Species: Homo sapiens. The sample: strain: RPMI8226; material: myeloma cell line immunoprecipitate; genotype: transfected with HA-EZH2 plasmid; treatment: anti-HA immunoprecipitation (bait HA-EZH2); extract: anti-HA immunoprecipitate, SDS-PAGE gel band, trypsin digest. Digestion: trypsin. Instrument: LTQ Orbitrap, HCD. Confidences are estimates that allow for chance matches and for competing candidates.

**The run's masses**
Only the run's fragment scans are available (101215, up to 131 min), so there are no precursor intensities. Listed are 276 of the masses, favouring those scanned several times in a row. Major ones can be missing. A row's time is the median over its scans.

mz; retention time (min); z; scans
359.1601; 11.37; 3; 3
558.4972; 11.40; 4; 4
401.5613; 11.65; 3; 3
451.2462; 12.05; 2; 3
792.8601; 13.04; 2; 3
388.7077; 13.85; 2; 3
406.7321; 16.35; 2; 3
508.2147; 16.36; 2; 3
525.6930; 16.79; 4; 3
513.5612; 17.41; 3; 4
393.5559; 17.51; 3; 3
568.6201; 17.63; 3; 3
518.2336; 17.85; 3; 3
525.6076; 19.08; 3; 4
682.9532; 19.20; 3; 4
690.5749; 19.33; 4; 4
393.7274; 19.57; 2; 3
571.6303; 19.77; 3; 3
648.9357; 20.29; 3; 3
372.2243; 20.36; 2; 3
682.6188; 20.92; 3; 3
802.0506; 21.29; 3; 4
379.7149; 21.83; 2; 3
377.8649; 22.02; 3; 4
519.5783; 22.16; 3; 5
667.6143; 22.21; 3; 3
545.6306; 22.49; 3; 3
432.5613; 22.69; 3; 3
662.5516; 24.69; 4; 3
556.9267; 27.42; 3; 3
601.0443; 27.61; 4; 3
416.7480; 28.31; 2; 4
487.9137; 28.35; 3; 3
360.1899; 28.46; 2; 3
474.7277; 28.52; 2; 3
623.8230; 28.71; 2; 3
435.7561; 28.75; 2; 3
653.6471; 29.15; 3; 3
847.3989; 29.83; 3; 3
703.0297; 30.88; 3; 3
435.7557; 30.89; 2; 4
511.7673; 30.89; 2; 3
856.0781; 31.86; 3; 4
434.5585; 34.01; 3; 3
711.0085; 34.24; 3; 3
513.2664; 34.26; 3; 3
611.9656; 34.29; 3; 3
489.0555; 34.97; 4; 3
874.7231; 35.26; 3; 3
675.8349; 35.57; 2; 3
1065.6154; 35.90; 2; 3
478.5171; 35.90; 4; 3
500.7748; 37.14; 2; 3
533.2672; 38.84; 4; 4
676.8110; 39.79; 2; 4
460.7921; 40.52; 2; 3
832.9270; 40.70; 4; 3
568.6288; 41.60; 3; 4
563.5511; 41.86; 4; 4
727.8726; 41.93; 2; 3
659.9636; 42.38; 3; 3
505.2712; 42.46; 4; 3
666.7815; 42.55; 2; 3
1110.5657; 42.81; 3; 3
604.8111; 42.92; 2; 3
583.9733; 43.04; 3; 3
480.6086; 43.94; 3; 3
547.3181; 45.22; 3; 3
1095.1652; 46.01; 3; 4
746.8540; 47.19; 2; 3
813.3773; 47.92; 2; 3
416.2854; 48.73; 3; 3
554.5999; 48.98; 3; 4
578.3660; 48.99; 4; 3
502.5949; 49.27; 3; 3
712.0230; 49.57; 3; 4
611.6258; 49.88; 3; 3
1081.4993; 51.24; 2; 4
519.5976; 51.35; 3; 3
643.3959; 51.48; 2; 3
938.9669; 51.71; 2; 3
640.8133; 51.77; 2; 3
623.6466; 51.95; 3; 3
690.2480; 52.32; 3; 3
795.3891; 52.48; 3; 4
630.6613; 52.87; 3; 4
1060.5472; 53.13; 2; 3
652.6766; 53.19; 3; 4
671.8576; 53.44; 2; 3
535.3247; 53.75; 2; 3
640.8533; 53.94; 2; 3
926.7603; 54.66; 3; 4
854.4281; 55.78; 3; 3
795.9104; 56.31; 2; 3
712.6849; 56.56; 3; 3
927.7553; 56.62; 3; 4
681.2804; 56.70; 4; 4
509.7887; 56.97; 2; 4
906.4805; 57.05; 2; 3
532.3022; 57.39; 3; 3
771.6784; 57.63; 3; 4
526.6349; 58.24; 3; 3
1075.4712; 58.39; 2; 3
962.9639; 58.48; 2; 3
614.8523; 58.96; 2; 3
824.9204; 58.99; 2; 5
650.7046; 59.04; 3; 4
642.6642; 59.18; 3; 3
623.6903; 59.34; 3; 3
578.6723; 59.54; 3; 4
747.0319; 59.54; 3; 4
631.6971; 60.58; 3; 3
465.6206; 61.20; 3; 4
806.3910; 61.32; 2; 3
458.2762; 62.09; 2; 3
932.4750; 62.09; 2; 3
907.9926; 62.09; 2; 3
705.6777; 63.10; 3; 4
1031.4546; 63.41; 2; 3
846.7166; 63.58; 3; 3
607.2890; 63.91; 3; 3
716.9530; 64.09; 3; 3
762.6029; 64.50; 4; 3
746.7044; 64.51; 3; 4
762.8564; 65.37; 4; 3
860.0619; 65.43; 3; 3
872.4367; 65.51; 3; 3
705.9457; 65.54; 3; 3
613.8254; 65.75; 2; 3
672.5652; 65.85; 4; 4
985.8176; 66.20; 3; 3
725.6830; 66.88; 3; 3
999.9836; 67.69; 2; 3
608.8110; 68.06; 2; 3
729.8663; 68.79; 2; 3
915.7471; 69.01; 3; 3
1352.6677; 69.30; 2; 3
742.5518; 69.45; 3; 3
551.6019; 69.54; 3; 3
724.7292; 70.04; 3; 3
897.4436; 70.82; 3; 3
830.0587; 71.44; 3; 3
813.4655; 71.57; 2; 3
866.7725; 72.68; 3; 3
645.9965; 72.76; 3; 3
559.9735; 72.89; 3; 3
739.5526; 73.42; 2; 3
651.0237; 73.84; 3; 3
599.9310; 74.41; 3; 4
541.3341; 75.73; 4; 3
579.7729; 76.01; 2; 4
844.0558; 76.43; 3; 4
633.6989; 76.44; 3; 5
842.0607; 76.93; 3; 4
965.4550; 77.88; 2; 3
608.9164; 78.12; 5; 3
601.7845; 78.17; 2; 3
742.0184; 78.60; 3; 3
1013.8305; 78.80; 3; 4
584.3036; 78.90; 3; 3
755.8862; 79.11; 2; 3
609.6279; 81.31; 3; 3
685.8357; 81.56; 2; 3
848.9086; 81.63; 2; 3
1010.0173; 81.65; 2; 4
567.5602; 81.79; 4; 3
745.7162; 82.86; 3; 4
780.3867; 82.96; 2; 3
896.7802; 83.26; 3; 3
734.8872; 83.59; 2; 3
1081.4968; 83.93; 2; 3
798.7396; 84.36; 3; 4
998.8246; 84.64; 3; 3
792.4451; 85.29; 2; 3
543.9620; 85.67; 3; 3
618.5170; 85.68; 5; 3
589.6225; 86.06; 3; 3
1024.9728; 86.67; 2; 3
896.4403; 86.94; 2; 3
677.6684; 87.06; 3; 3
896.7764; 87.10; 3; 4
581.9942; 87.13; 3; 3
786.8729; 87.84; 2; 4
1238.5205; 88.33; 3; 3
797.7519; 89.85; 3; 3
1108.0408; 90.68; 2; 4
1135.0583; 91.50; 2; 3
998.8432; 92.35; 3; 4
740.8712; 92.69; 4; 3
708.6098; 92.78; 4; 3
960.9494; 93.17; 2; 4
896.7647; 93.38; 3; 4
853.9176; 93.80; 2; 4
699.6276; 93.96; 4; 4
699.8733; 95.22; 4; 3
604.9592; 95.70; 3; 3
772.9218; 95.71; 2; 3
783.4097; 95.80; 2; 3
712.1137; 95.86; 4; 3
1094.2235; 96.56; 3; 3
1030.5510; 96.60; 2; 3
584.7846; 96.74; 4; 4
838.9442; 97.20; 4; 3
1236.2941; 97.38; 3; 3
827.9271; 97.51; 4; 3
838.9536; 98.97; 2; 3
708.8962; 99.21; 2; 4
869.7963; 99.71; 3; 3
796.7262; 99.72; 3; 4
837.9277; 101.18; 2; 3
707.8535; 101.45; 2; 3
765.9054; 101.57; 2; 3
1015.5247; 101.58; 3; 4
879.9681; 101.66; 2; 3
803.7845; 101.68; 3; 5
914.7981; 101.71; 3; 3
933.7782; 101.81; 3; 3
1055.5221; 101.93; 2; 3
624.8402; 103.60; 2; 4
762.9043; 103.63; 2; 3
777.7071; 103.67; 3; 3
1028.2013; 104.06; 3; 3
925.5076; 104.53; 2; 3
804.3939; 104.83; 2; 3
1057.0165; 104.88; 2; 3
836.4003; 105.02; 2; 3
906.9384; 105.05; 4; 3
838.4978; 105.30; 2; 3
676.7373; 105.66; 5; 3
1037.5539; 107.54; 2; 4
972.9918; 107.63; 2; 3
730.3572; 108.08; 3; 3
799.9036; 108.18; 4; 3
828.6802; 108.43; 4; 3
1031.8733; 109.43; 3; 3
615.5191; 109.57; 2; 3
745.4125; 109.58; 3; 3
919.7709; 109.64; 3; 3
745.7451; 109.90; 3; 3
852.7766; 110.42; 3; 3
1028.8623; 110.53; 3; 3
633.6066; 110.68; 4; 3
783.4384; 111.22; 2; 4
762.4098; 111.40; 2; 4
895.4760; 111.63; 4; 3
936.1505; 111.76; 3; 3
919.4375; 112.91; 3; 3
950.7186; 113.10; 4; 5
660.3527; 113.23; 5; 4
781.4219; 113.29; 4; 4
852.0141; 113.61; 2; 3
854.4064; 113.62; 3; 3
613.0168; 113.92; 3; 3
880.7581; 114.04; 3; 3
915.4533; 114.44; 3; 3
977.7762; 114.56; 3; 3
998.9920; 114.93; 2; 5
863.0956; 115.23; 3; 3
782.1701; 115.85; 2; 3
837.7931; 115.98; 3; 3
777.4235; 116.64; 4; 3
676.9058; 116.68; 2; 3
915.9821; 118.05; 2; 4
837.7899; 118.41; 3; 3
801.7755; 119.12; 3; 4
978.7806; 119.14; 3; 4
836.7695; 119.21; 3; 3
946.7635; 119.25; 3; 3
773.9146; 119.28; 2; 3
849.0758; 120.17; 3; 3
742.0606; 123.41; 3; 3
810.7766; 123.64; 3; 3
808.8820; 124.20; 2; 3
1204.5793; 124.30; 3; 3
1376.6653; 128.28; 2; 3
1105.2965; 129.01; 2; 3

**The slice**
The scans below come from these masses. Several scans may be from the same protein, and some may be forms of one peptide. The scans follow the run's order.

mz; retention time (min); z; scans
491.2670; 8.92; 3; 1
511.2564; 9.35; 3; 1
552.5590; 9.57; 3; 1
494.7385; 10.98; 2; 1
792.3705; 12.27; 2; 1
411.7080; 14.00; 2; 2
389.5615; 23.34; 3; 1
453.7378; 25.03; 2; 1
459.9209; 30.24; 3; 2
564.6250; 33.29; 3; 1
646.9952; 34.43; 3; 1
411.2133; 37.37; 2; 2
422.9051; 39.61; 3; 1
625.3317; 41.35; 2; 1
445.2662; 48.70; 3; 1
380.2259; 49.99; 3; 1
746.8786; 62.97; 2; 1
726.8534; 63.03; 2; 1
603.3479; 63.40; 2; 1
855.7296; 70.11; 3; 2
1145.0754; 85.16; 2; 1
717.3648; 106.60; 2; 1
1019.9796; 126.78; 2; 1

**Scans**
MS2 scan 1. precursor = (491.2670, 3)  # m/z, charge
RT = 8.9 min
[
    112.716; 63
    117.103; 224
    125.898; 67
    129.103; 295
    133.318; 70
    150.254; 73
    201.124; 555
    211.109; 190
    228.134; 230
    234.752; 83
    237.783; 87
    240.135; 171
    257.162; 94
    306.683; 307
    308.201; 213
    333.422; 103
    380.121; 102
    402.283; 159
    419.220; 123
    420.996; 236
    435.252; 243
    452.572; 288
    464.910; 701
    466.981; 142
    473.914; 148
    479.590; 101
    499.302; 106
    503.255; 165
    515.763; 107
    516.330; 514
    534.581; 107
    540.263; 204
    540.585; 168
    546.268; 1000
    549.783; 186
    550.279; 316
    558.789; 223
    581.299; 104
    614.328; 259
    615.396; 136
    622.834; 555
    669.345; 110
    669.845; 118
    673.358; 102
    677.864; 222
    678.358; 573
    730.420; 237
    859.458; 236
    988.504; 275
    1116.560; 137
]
Best candidate: VQKQEEDVNVRK
Estimated confidence: very high
Also possible: none close
Source protein: Nibrin (NBN, O60934)
Peak identities: 129.103 is y_1-H2O, 211.109 is b_2-NH3, 228.134 is b_2, 257.162 is int(QK), 308.201 is y_5²⁺, 402.283 is y_3, 499.302 is y_4-NH3, 516.330 is y_4, 549.783 is y_9-H2O²⁺, 550.279 is y_9-NH3²⁺, 558.789 is y_9²⁺, 614.328 is y_10-NH3²⁺, 615.396 is y_5, 622.834 is y_10²⁺, 677.864 is y_11-H2O²⁺, 678.358 is y_11-NH3²⁺, 730.420 is y_6, 859.458 is y_7, 988.504 is y_8, 1116.560 is y_9

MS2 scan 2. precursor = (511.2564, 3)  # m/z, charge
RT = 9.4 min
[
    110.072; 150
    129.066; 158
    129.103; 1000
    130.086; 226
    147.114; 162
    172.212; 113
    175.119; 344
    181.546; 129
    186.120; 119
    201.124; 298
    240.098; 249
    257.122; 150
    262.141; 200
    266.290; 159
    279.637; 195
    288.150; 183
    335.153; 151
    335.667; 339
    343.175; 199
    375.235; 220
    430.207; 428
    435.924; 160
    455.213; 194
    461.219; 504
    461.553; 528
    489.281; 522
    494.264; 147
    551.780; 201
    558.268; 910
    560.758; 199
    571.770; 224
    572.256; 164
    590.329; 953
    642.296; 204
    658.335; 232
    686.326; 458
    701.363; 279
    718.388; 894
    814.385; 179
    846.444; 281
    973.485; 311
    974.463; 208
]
Best candidate: DRASQQQQTNSIR
Estimated confidence: very high
Also possible: none close
Source protein: Nibrin (NBN, O60934)
Peak identities: 175.119 is y_1, 201.124 is int(SI), 279.637 is b_5²⁺, 335.153 is b_6-NH3²⁺, 343.175 is b_3, 375.235 is y_3, 430.207 is b_4, 489.281 is y_4, 558.268 is b_5, 590.329 is y_5, 658.335 is a_6, 686.326 is b_6, 701.363 is y_6-NH3, 718.388 is y_6, 814.385 is b_7, 846.444 is y_7

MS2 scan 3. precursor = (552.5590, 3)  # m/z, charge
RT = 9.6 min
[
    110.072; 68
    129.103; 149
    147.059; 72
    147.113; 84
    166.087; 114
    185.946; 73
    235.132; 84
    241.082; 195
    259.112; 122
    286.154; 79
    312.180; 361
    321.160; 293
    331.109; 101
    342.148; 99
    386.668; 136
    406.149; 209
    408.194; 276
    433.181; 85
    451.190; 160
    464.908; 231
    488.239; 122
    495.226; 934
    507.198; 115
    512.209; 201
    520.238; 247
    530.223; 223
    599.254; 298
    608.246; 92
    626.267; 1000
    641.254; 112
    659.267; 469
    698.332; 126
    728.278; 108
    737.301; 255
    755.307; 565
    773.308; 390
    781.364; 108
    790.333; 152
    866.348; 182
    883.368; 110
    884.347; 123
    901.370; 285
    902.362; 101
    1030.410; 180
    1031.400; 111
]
Best candidate: ERDEENQEMSSC(+71.04)K
Estimated confidence: high
Also possible: none close
Source protein: Nibrin (NBN, O60934)
Peak identities: 129.103 is y_1-H2O, 147.113 is y_1, 286.154 is b_2, 321.160 is y_2, 408.194 is y_3, 433.181 is y_7-H2O²⁺, 451.190 is b_7²⁺, 495.226 is y_4, 507.198 is b_8-NH3²⁺, 512.209 is b_4-H2O, 530.223 is b_4, 626.267 is y_5, 641.254 is b_5-H2O, 659.267 is b_5, 737.301 is y_6-H2O, 755.307 is y_6, 773.308 is b_6, 866.348 is y_7-NH3, 883.368 is y_7, 884.347 is b_7-NH3, 901.370 is b_7, 1030.410 is b_8

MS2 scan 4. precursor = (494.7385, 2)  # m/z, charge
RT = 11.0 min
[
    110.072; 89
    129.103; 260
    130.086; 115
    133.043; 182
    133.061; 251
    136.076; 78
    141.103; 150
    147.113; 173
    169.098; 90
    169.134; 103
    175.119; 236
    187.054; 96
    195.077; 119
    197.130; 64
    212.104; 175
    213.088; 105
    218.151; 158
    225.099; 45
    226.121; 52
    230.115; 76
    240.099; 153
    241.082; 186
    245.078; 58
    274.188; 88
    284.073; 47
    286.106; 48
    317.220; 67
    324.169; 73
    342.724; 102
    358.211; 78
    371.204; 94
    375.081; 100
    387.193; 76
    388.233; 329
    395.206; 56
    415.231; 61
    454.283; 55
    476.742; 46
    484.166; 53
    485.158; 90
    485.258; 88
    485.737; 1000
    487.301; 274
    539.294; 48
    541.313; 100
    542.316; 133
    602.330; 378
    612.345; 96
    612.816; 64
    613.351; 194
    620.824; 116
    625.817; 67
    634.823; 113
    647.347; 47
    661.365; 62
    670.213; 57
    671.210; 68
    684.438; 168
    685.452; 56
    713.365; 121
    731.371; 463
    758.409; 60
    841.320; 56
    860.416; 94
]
Best candidate: QEEDVNVR
Estimated confidence: very high
Also possible: none close
Source protein: Nibrin (NBN, O60934)
Peak identities: 175.119 is y_1, 230.115 is a_2, 240.099 is b_2-H2O, 241.082 is b_2-NH3, 245.078 is int(ED), 274.188 is y_2, 371.204 is y_3-NH3, 388.233 is y_3, 484.166 is b_4-H2O, 485.158 is b_4-NH3, 485.737 is precursor-H2O²⁺, 487.301 is y_4, 602.330 is y_5, 713.365 is y_6-H2O, 731.371 is y_6, 860.416 is y_7

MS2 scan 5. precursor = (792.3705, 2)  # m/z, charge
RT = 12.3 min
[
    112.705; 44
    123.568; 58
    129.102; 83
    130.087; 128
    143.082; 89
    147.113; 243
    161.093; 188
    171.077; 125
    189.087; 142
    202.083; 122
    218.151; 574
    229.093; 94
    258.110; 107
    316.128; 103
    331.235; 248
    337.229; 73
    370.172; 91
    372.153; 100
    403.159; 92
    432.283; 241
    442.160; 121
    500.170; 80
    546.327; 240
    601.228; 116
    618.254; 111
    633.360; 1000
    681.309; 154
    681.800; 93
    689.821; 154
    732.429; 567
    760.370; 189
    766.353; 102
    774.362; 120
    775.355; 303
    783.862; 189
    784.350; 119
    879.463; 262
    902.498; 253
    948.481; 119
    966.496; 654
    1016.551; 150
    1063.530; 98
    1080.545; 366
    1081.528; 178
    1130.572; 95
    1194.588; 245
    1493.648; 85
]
Best candidate: TSSNNNSM(+15.99)VSNTLAK
Estimated confidence: very high
Also possible: none close
Source protein: Nibrin (NBN, O60934)
Peak identities: 129.102 is y_1-H2O, 130.087 is y_1-NH3, 147.113 is y_1, 161.093 is a_2, 171.077 is b_2-H2O, 189.087 is b_2, 202.083 is int(SN), 218.151 is y_2, 229.093 is int(NN), 258.110 is b_3-H2O, 316.128 is int(SNN), 331.235 is y_3, 372.153 is b_4-H2O, 403.159 is int(SSNN), 432.283 is y_4, 546.327 is y_5, 601.228 is b_6-NH3, 618.254 is b_6, 633.360 is y_6, 689.821 is y_13-NH3²⁺, 732.429 is y_7, 760.370 is precursor-CH4SO²⁺, 783.862 is precursor-NH3²⁺, 879.463 is y_8, 902.498 is y_9-CH4SO, 948.481 is y_9-H2O, 966.496 is y_9, 1080.545 is y_10, 1194.588 is y_11

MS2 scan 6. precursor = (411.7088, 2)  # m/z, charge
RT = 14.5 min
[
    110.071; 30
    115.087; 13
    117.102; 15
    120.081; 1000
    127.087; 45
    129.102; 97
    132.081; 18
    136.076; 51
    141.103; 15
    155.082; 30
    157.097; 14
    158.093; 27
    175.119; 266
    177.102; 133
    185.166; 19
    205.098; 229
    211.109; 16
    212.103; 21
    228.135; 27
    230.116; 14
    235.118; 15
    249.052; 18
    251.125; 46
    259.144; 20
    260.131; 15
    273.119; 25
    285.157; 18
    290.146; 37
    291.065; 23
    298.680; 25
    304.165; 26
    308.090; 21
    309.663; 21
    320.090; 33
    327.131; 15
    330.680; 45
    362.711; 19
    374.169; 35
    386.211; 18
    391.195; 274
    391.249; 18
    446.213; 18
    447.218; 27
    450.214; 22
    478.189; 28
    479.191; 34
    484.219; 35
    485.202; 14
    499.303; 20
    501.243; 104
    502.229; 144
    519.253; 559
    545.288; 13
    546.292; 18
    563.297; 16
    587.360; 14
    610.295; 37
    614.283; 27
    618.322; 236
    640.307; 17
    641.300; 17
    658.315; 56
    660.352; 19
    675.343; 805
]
Best candidate: FGVQTDR
Estimated confidence: high
Also possible: none close
Peak identities: 120.081 is imm F, 129.102 is int(GV-CO), 157.097 is int(GV), 158.093 is y_1-NH3, 175.119 is y_1, 177.102 is a_2, 205.098 is b_2, 228.135 is int(VQ), 251.125 is y_4-H2O²⁺, 260.131 is y_4²⁺, 273.119 is y_2-NH3, 285.157 is int(GVQ), 290.146 is y_2, 304.165 is b_3, 309.663 is y_5²⁺, 374.169 is y_3-NH3, 391.195 is y_3, 501.243 is y_4-H2O, 502.229 is y_4-NH3, 519.253 is y_4, 618.322 is y_5, 658.315 is y_6-NH3, 675.343 is y_6

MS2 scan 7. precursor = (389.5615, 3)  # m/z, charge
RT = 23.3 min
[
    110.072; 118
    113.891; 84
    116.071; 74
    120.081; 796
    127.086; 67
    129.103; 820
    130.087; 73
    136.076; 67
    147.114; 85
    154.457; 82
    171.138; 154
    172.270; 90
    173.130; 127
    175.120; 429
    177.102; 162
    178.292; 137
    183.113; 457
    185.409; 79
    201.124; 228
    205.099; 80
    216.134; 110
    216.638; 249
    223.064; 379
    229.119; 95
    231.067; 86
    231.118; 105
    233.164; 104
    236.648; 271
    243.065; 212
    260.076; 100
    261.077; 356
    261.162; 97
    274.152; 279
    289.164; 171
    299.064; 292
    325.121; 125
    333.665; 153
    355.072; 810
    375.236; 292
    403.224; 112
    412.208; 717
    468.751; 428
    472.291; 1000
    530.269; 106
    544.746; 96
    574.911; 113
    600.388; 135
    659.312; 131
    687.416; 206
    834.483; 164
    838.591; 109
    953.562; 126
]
Best candidate: KGFFSKPSLR
Estimated confidence: very high
Also possible: none close
Source protein: Vacuolar protein sorting-associated protein 52 homolog (VPS52, Q8N1B4)
Peak identities: 120.081 is imm F, 175.120 is y_1, 236.648 is y_4²⁺, 375.236 is y_3, 472.291 is y_4, 600.388 is y_5, 687.416 is y_6, 834.483 is y_7

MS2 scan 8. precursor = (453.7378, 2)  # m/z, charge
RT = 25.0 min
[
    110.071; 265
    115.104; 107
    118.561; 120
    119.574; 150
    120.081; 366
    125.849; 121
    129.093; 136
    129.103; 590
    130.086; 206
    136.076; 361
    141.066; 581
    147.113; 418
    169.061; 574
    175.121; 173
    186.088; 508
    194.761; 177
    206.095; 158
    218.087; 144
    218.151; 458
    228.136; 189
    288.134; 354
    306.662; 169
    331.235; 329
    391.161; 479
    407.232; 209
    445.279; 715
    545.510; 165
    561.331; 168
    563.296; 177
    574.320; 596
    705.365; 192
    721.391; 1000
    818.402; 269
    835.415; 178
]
Best candidate: ANFENLAK
Estimated confidence: very high
Also possible: none close
Source protein: Src substrate cortactin (CTTN, Q14247)
Peak identities: 120.081 is imm F, 129.103 is y_1-H2O, 130.086 is y_1-NH3, 147.113 is y_1, 169.061 is b_2-NH3, 186.088 is b_2, 218.151 is y_2, 228.136 is int(NL), 331.235 is y_3, 391.161 is int(NFE), 445.279 is y_4, 574.320 is y_5, 721.391 is y_6, 818.402 is y_7-NH3

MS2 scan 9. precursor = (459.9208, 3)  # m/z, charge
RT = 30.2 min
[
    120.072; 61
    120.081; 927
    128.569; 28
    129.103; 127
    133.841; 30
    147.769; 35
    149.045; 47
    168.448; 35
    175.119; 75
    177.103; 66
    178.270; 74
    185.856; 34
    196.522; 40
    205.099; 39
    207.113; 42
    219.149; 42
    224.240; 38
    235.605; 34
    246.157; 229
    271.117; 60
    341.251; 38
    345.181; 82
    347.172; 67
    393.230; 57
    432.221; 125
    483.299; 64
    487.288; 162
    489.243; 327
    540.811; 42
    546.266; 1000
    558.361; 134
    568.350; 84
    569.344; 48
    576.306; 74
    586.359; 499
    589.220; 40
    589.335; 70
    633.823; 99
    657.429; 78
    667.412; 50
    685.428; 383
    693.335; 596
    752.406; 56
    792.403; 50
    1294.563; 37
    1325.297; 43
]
Best candidate: KLSSAVVFGGGEAR
Estimated confidence: very high
Also possible: none close
Source protein: Nibrin (NBN, O60934)
Peak identities: 120.081 is imm F, 175.119 is y_1, 177.103 is int(FG-CO), 205.099 is int(FG), 246.157 is y_2, 345.181 is int(SSAV), 347.172 is y_7²⁺, 432.221 is y_4, 487.288 is b_5, 489.243 is y_5, 546.266 is y_6, 558.361 is a_6, 568.350 is b_6-H2O, 586.359 is b_6, 657.429 is a_7, 667.412 is b_7-H2O, 685.428 is b_7, 693.335 is y_7, 792.403 is y_8

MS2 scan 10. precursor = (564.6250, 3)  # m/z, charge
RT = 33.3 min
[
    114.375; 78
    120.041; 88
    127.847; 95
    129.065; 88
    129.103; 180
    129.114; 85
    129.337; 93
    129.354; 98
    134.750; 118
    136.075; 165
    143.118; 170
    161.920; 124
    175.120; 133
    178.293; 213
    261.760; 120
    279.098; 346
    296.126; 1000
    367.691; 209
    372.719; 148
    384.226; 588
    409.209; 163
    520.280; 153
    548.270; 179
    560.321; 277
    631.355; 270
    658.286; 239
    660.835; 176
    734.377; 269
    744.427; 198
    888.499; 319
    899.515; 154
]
Best candidate: QQIDAM(+15.99)VGSLAGEAKR as its M+2 isotope
Estimated confidence: high
Also possible: none close
Source protein: Transcription initiation factor TFIID subunit 5 (TAF5, Q15542)
Peak identities: 129.114 is imm R, 175.120 is y_1, 372.719 is y_7²⁺, 560.321 is y_5, 631.355 is y_6, 660.835 is y_13²⁺, 744.427 is y_7, 888.499 is y_9

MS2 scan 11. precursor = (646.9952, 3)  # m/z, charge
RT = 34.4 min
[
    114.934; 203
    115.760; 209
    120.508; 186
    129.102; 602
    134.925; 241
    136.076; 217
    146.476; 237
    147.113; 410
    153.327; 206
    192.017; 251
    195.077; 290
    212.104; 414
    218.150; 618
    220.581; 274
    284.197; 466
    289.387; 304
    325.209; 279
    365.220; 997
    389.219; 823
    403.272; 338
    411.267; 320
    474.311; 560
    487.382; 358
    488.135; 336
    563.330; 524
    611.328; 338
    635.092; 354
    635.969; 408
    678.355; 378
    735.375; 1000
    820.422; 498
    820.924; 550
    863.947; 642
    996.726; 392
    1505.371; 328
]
Best candidate: NPSGINDDYGQLKNFKK as its M+1 isotope
Estimated confidence: high
Also possible: none close
Source protein: Nibrin (NBN, O60934)
Peak identities: 129.102 is y_1-H2O, 136.076 is imm Y, 147.113 is y_1, 195.077 is b_2-NH3, 212.104 is b_2, 563.330 is y_9²⁺, 678.355 is y_11²⁺, 735.375 is y_12²⁺, 820.422 is y_14²⁺, 820.924 is y_14²⁺ M+1, 863.947 is y_15²⁺

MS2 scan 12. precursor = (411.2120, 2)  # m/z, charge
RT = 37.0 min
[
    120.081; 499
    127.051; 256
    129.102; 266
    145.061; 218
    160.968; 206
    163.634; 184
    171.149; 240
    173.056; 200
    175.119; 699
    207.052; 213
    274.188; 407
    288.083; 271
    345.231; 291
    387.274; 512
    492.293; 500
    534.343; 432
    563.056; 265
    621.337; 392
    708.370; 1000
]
Best candidate: DGDFLVR
Estimated confidence: very high
Also possible: none close
Source protein: SHC-transforming protein 3 (SHC3, Q92529) (or a close relative)
Peak identities: 120.081 is imm F, 145.061 is a_2, 173.056 is b_2, 175.119 is y_1, 274.188 is y_2, 288.083 is b_3, 387.274 is y_3, 534.343 is y_4

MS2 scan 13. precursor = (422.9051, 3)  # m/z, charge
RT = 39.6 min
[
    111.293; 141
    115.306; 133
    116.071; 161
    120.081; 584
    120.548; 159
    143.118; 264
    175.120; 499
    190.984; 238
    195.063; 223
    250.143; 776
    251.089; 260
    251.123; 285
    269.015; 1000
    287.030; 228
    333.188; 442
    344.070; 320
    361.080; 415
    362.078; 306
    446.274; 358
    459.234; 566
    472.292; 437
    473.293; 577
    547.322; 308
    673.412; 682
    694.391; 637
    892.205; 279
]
Best candidate: SRNTIFTLGTR as its M+1 isotope
Estimated confidence: very high
Also possible: none close
Source protein: Vacuolar protein sorting-associated protein 52 homolog (VPS52, Q8N1B4)
Peak identities: 120.081 is imm F, 175.120 is y_1, 333.188 is y_3, 446.274 is y_4, 459.234 is b_4, 547.322 is y_5, 694.391 is y_6

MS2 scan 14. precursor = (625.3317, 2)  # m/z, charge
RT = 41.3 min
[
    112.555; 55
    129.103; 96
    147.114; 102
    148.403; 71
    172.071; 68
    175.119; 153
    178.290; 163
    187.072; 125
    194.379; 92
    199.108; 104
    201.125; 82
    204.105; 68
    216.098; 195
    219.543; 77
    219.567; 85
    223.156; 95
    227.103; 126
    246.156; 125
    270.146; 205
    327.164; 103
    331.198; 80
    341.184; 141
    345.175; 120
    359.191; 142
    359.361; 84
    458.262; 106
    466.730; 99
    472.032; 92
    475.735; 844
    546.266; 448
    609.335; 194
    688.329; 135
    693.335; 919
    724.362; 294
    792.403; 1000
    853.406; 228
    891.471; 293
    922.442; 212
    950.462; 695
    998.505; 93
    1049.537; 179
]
Relative to scan 9, the neutral mass is about 128.09 Da lighter. Recurring here: that scan's y_1, y_2, y_6, y_7 and y_8. Moved by the same mass: scan 9's b_5 to 359.191 (b_4 here), b_6 to 458.262 (b_5 here).
Best candidate: LSSAVVFGGGEAR
Estimated confidence: very high
Also possible: none close
Source protein: Nibrin (NBN, O60934)
Peak identities: 172.071 is int(GGG), 175.119 is y_1, 187.072 is int(GE), 201.125 is b_2, 246.156 is y_2, 270.146 is b_3-H2O, 331.198 is a_4, 341.184 is b_4-H2O, 345.175 is int(SSAV), 359.191 is b_4, 458.262 is b_5, 546.266 is y_6, 693.335 is y_7, 792.403 is y_8, 891.471 is y_9, 1049.537 is y_11

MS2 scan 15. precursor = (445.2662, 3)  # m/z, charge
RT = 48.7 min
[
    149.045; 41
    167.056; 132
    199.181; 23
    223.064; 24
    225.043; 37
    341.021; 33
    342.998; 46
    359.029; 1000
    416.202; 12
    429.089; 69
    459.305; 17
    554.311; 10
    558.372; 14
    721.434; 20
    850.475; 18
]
Best candidate: LLTGVEYVVGRK
Estimated confidence: high
Also possible: none close
Source protein: Nibrin (NBN, O60934)
Peak identities: 199.181 is a_2, 459.305 is y_4, 554.311 is y_10²⁺, 558.372 is y_5, 721.434 is y_6, 850.475 is y_7

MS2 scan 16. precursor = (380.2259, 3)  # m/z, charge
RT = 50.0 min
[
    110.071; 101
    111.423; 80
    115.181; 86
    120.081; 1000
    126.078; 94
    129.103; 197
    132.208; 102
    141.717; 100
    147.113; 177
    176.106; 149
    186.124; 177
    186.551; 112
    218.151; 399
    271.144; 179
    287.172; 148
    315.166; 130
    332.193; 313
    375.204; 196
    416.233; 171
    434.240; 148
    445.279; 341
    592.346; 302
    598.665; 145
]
Best candidate: GKTFIFLNAK
Estimated confidence: very high
Also possible: none close
Source protein: Nibrin (NBN, O60934)
Peak identities: 120.081 is imm F, 129.103 is y_1-H2O, 147.113 is y_1, 186.124 is b_2, 218.151 is y_2, 287.172 is b_3, 315.166 is y_3-NH3, 332.193 is y_3, 375.204 is int(FLN), 416.233 is b_4-H2O, 434.240 is b_4, 445.279 is y_4, 592.346 is y_5

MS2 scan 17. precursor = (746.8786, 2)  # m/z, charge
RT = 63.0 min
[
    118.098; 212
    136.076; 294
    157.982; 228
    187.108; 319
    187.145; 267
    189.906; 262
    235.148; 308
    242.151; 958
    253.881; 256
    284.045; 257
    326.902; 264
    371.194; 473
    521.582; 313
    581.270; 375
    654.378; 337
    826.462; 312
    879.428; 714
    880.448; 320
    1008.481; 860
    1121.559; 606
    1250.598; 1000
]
Best candidate: LQEIENAINEYR as its M+1 isotope
Estimated confidence: high
Also possible: none close
Source protein: FERM domain-containing protein 4B (FRMD4B, Q9Y2L6)
Peak identities: 136.076 is imm Y, 242.151 is b_2, 371.194 is b_3, 581.270 is y_4, 879.428 is y_7, 1008.481 is y_8, 1121.559 is y_9, 1250.598 is y_10

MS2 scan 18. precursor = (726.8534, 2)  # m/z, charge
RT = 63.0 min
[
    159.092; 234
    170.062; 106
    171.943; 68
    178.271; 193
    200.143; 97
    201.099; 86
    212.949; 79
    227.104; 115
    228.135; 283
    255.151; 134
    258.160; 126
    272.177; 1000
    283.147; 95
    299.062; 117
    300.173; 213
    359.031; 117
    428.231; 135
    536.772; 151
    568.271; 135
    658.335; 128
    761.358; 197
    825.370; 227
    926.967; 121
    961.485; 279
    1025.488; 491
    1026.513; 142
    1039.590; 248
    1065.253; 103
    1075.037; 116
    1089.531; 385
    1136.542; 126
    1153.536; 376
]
Best candidate: WIQSIM(+15.99)DM(+15.99)LQR
Estimated confidence: high
Also possible: none close
Source protein: Nibrin (NBN, O60934)
Peak identities: 159.092 is imm W, 272.177 is a_2, 300.173 is b_2, 428.231 is b_3, 568.271 is y_9-H2O²⁺, 825.370 is y_6, 961.485 is y_8-CH4SO, 1025.488 is y_8, 1153.536 is y_9

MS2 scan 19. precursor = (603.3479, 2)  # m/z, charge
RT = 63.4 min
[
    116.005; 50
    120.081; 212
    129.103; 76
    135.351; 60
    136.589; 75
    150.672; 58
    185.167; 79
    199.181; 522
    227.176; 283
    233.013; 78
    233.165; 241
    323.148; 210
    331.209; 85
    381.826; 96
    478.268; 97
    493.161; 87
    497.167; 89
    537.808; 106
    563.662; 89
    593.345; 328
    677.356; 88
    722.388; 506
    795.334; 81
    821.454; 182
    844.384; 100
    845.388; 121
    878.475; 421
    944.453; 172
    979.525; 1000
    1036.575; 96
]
Against scan 15, the neutral mass is about 128.10 Da lighter. Shifted by that mass: that scan's y_4 to 331.209 (y_3 here), y_6 to 593.345 (y_5 here), y_7 to 722.388 (y_6 here).
Best candidate: LLTGVEYVVGR
Estimated confidence: very high
Also possible: none close
Source protein: Nibrin (NBN, O60934)
Peak identities: 199.181 is a_2, 227.176 is b_2, 331.209 is y_3, 537.808 is y_10-H2O²⁺, 593.345 is y_5, 722.388 is y_6, 821.454 is y_7, 878.475 is y_8, 979.525 is y_9

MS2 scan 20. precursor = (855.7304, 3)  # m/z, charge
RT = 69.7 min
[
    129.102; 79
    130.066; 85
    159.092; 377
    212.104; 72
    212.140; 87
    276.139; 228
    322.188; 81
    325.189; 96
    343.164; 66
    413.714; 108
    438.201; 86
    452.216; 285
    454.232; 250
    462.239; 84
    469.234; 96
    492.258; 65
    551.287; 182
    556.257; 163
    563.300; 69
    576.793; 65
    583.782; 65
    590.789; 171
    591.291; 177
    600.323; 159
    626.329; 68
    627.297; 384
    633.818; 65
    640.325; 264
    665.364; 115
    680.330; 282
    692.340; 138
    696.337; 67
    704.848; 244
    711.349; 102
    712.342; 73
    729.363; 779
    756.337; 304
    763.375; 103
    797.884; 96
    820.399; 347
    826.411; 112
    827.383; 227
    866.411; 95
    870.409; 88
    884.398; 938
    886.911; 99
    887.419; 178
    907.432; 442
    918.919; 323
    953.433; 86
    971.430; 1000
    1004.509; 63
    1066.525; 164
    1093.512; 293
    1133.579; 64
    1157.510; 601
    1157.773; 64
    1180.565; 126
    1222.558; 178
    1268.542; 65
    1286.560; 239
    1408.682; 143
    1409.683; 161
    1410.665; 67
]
Best candidate: no peptide assigned

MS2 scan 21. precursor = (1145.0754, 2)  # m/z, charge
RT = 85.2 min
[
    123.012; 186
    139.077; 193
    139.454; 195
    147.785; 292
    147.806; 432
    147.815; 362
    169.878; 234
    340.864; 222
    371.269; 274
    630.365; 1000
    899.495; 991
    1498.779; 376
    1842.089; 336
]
Best candidate: IETSC(+57.02)SLLEQTQPATPSLWK
Estimated confidence: low
Also possible: none close
Source protein: Nibrin (NBN, O60934), if the peptide is right
Peak identities: 630.365 is y_5, 899.495 is y_8, 1498.779 is y_13

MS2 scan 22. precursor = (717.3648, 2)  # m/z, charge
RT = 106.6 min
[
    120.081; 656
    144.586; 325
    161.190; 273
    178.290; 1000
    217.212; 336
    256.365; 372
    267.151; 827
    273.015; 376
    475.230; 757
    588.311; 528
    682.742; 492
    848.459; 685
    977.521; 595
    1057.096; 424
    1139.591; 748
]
Best candidate: FFYQFLLGNER
Estimated confidence: high
Also possible: none close
Source protein: Vacuolar protein sorting-associated protein 52 homolog (VPS52, Q8N1B4)
Peak identities: 120.081 is imm F, 267.151 is a_2, 475.230 is y_4, 588.311 is y_5, 848.459 is y_7, 1139.591 is y_9

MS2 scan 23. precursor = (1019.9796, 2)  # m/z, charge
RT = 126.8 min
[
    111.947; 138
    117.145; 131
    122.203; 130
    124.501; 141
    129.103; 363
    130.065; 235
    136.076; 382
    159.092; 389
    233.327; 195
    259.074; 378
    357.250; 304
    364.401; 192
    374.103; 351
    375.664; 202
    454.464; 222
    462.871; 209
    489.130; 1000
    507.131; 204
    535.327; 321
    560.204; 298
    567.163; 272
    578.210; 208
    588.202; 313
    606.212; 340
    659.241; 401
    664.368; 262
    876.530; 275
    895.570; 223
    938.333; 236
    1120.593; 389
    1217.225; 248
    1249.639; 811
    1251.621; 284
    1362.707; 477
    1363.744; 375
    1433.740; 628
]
Best candidate: EM(+15.99)DDVAIEDEVLEQLFK
Estimated confidence: very high
Also possible: none close
Source protein: Nibrin (NBN, O60934)
Peak identities: 129.103 is y_1-H2O, 259.074 is b_2-H2O, 374.103 is b_3-H2O, 489.130 is b_4-H2O, 507.131 is b_4, 535.327 is y_4, 588.202 is b_5-H2O, 606.212 is b_5, 659.241 is b_6-H2O, 664.368 is y_5, 876.530 is y_7, 1120.593 is y_9, 1249.639 is y_10, 1362.707 is y_11, 1433.740 is y_12

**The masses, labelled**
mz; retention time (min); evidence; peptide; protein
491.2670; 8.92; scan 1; VQKQEEDVNVRK; NBN
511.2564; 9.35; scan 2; DRASQQQQTNSIR; NBN
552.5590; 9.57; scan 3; ERDEENQEMSSC(+71.04)K; NBN
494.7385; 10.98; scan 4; QEEDVNVR; NBN
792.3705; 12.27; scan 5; TSSNNNSM(+15.99)VSNTLAK; NBN
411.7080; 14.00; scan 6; FGVQTDR; -
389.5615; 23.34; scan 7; KGFFSKPSLR; VPS52
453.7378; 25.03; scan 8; ANFENLAK; CTTN
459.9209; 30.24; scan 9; KLSSAVVFGGGEAR; NBN
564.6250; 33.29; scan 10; QQIDAM(+15.99)VGSLAGEAKR as its M+2 isotope; TAF5
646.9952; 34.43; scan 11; NPSGINDDYGQLKNFKK as its M+1 isotope; NBN
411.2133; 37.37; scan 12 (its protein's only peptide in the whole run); DGDFLVR; SHC3 (or a close relative) (rests on one peptide)
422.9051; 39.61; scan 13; SRNTIFTLGTR as its M+1 isotope; VPS52
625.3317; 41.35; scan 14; LSSAVVFGGGEAR; NBN
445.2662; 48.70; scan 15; LLTGVEYVVGRK; NBN
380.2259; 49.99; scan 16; GKTFIFLNAK; NBN
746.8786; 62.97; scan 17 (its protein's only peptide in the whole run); LQEIENAINEYR as its M+1 isotope; FRMD4B (rests on one peptide)
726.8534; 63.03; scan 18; WIQSIM(+15.99)DM(+15.99)LQR; NBN
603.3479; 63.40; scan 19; LLTGVEYVVGR; NBN
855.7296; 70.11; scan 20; not assigned; -
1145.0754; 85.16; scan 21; IETSC(+57.02)SLLEQTQPATPSLWK (uncertain); NBN, if the peptide is right
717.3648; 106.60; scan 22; FFYQFLLGNER; VPS52
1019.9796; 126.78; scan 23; EM(+15.99)DDVAIEDEVLEQLFK; NBN

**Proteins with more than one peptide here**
- Scans 1, 2, 3, 4, 5, 9, 11, 14, 15, 16, 18, 19 and 23: 13 peptides of Nibrin (NBN, O60934). These scans cover residues 18-29, 224-233, 237-250, 289-299, 409-423, 444-456, 467-479, 552-568, 580-591 and 671-687 of its 754 residues. Scan 21 may belong here too.
- Scans 7, 13 and 22: 3 peptides of Vacuolar protein sorting-associated protein 52 homolog (VPS52, Q8N1B4). These scans cover residues 268-278 and 330-350 of its 723 residues.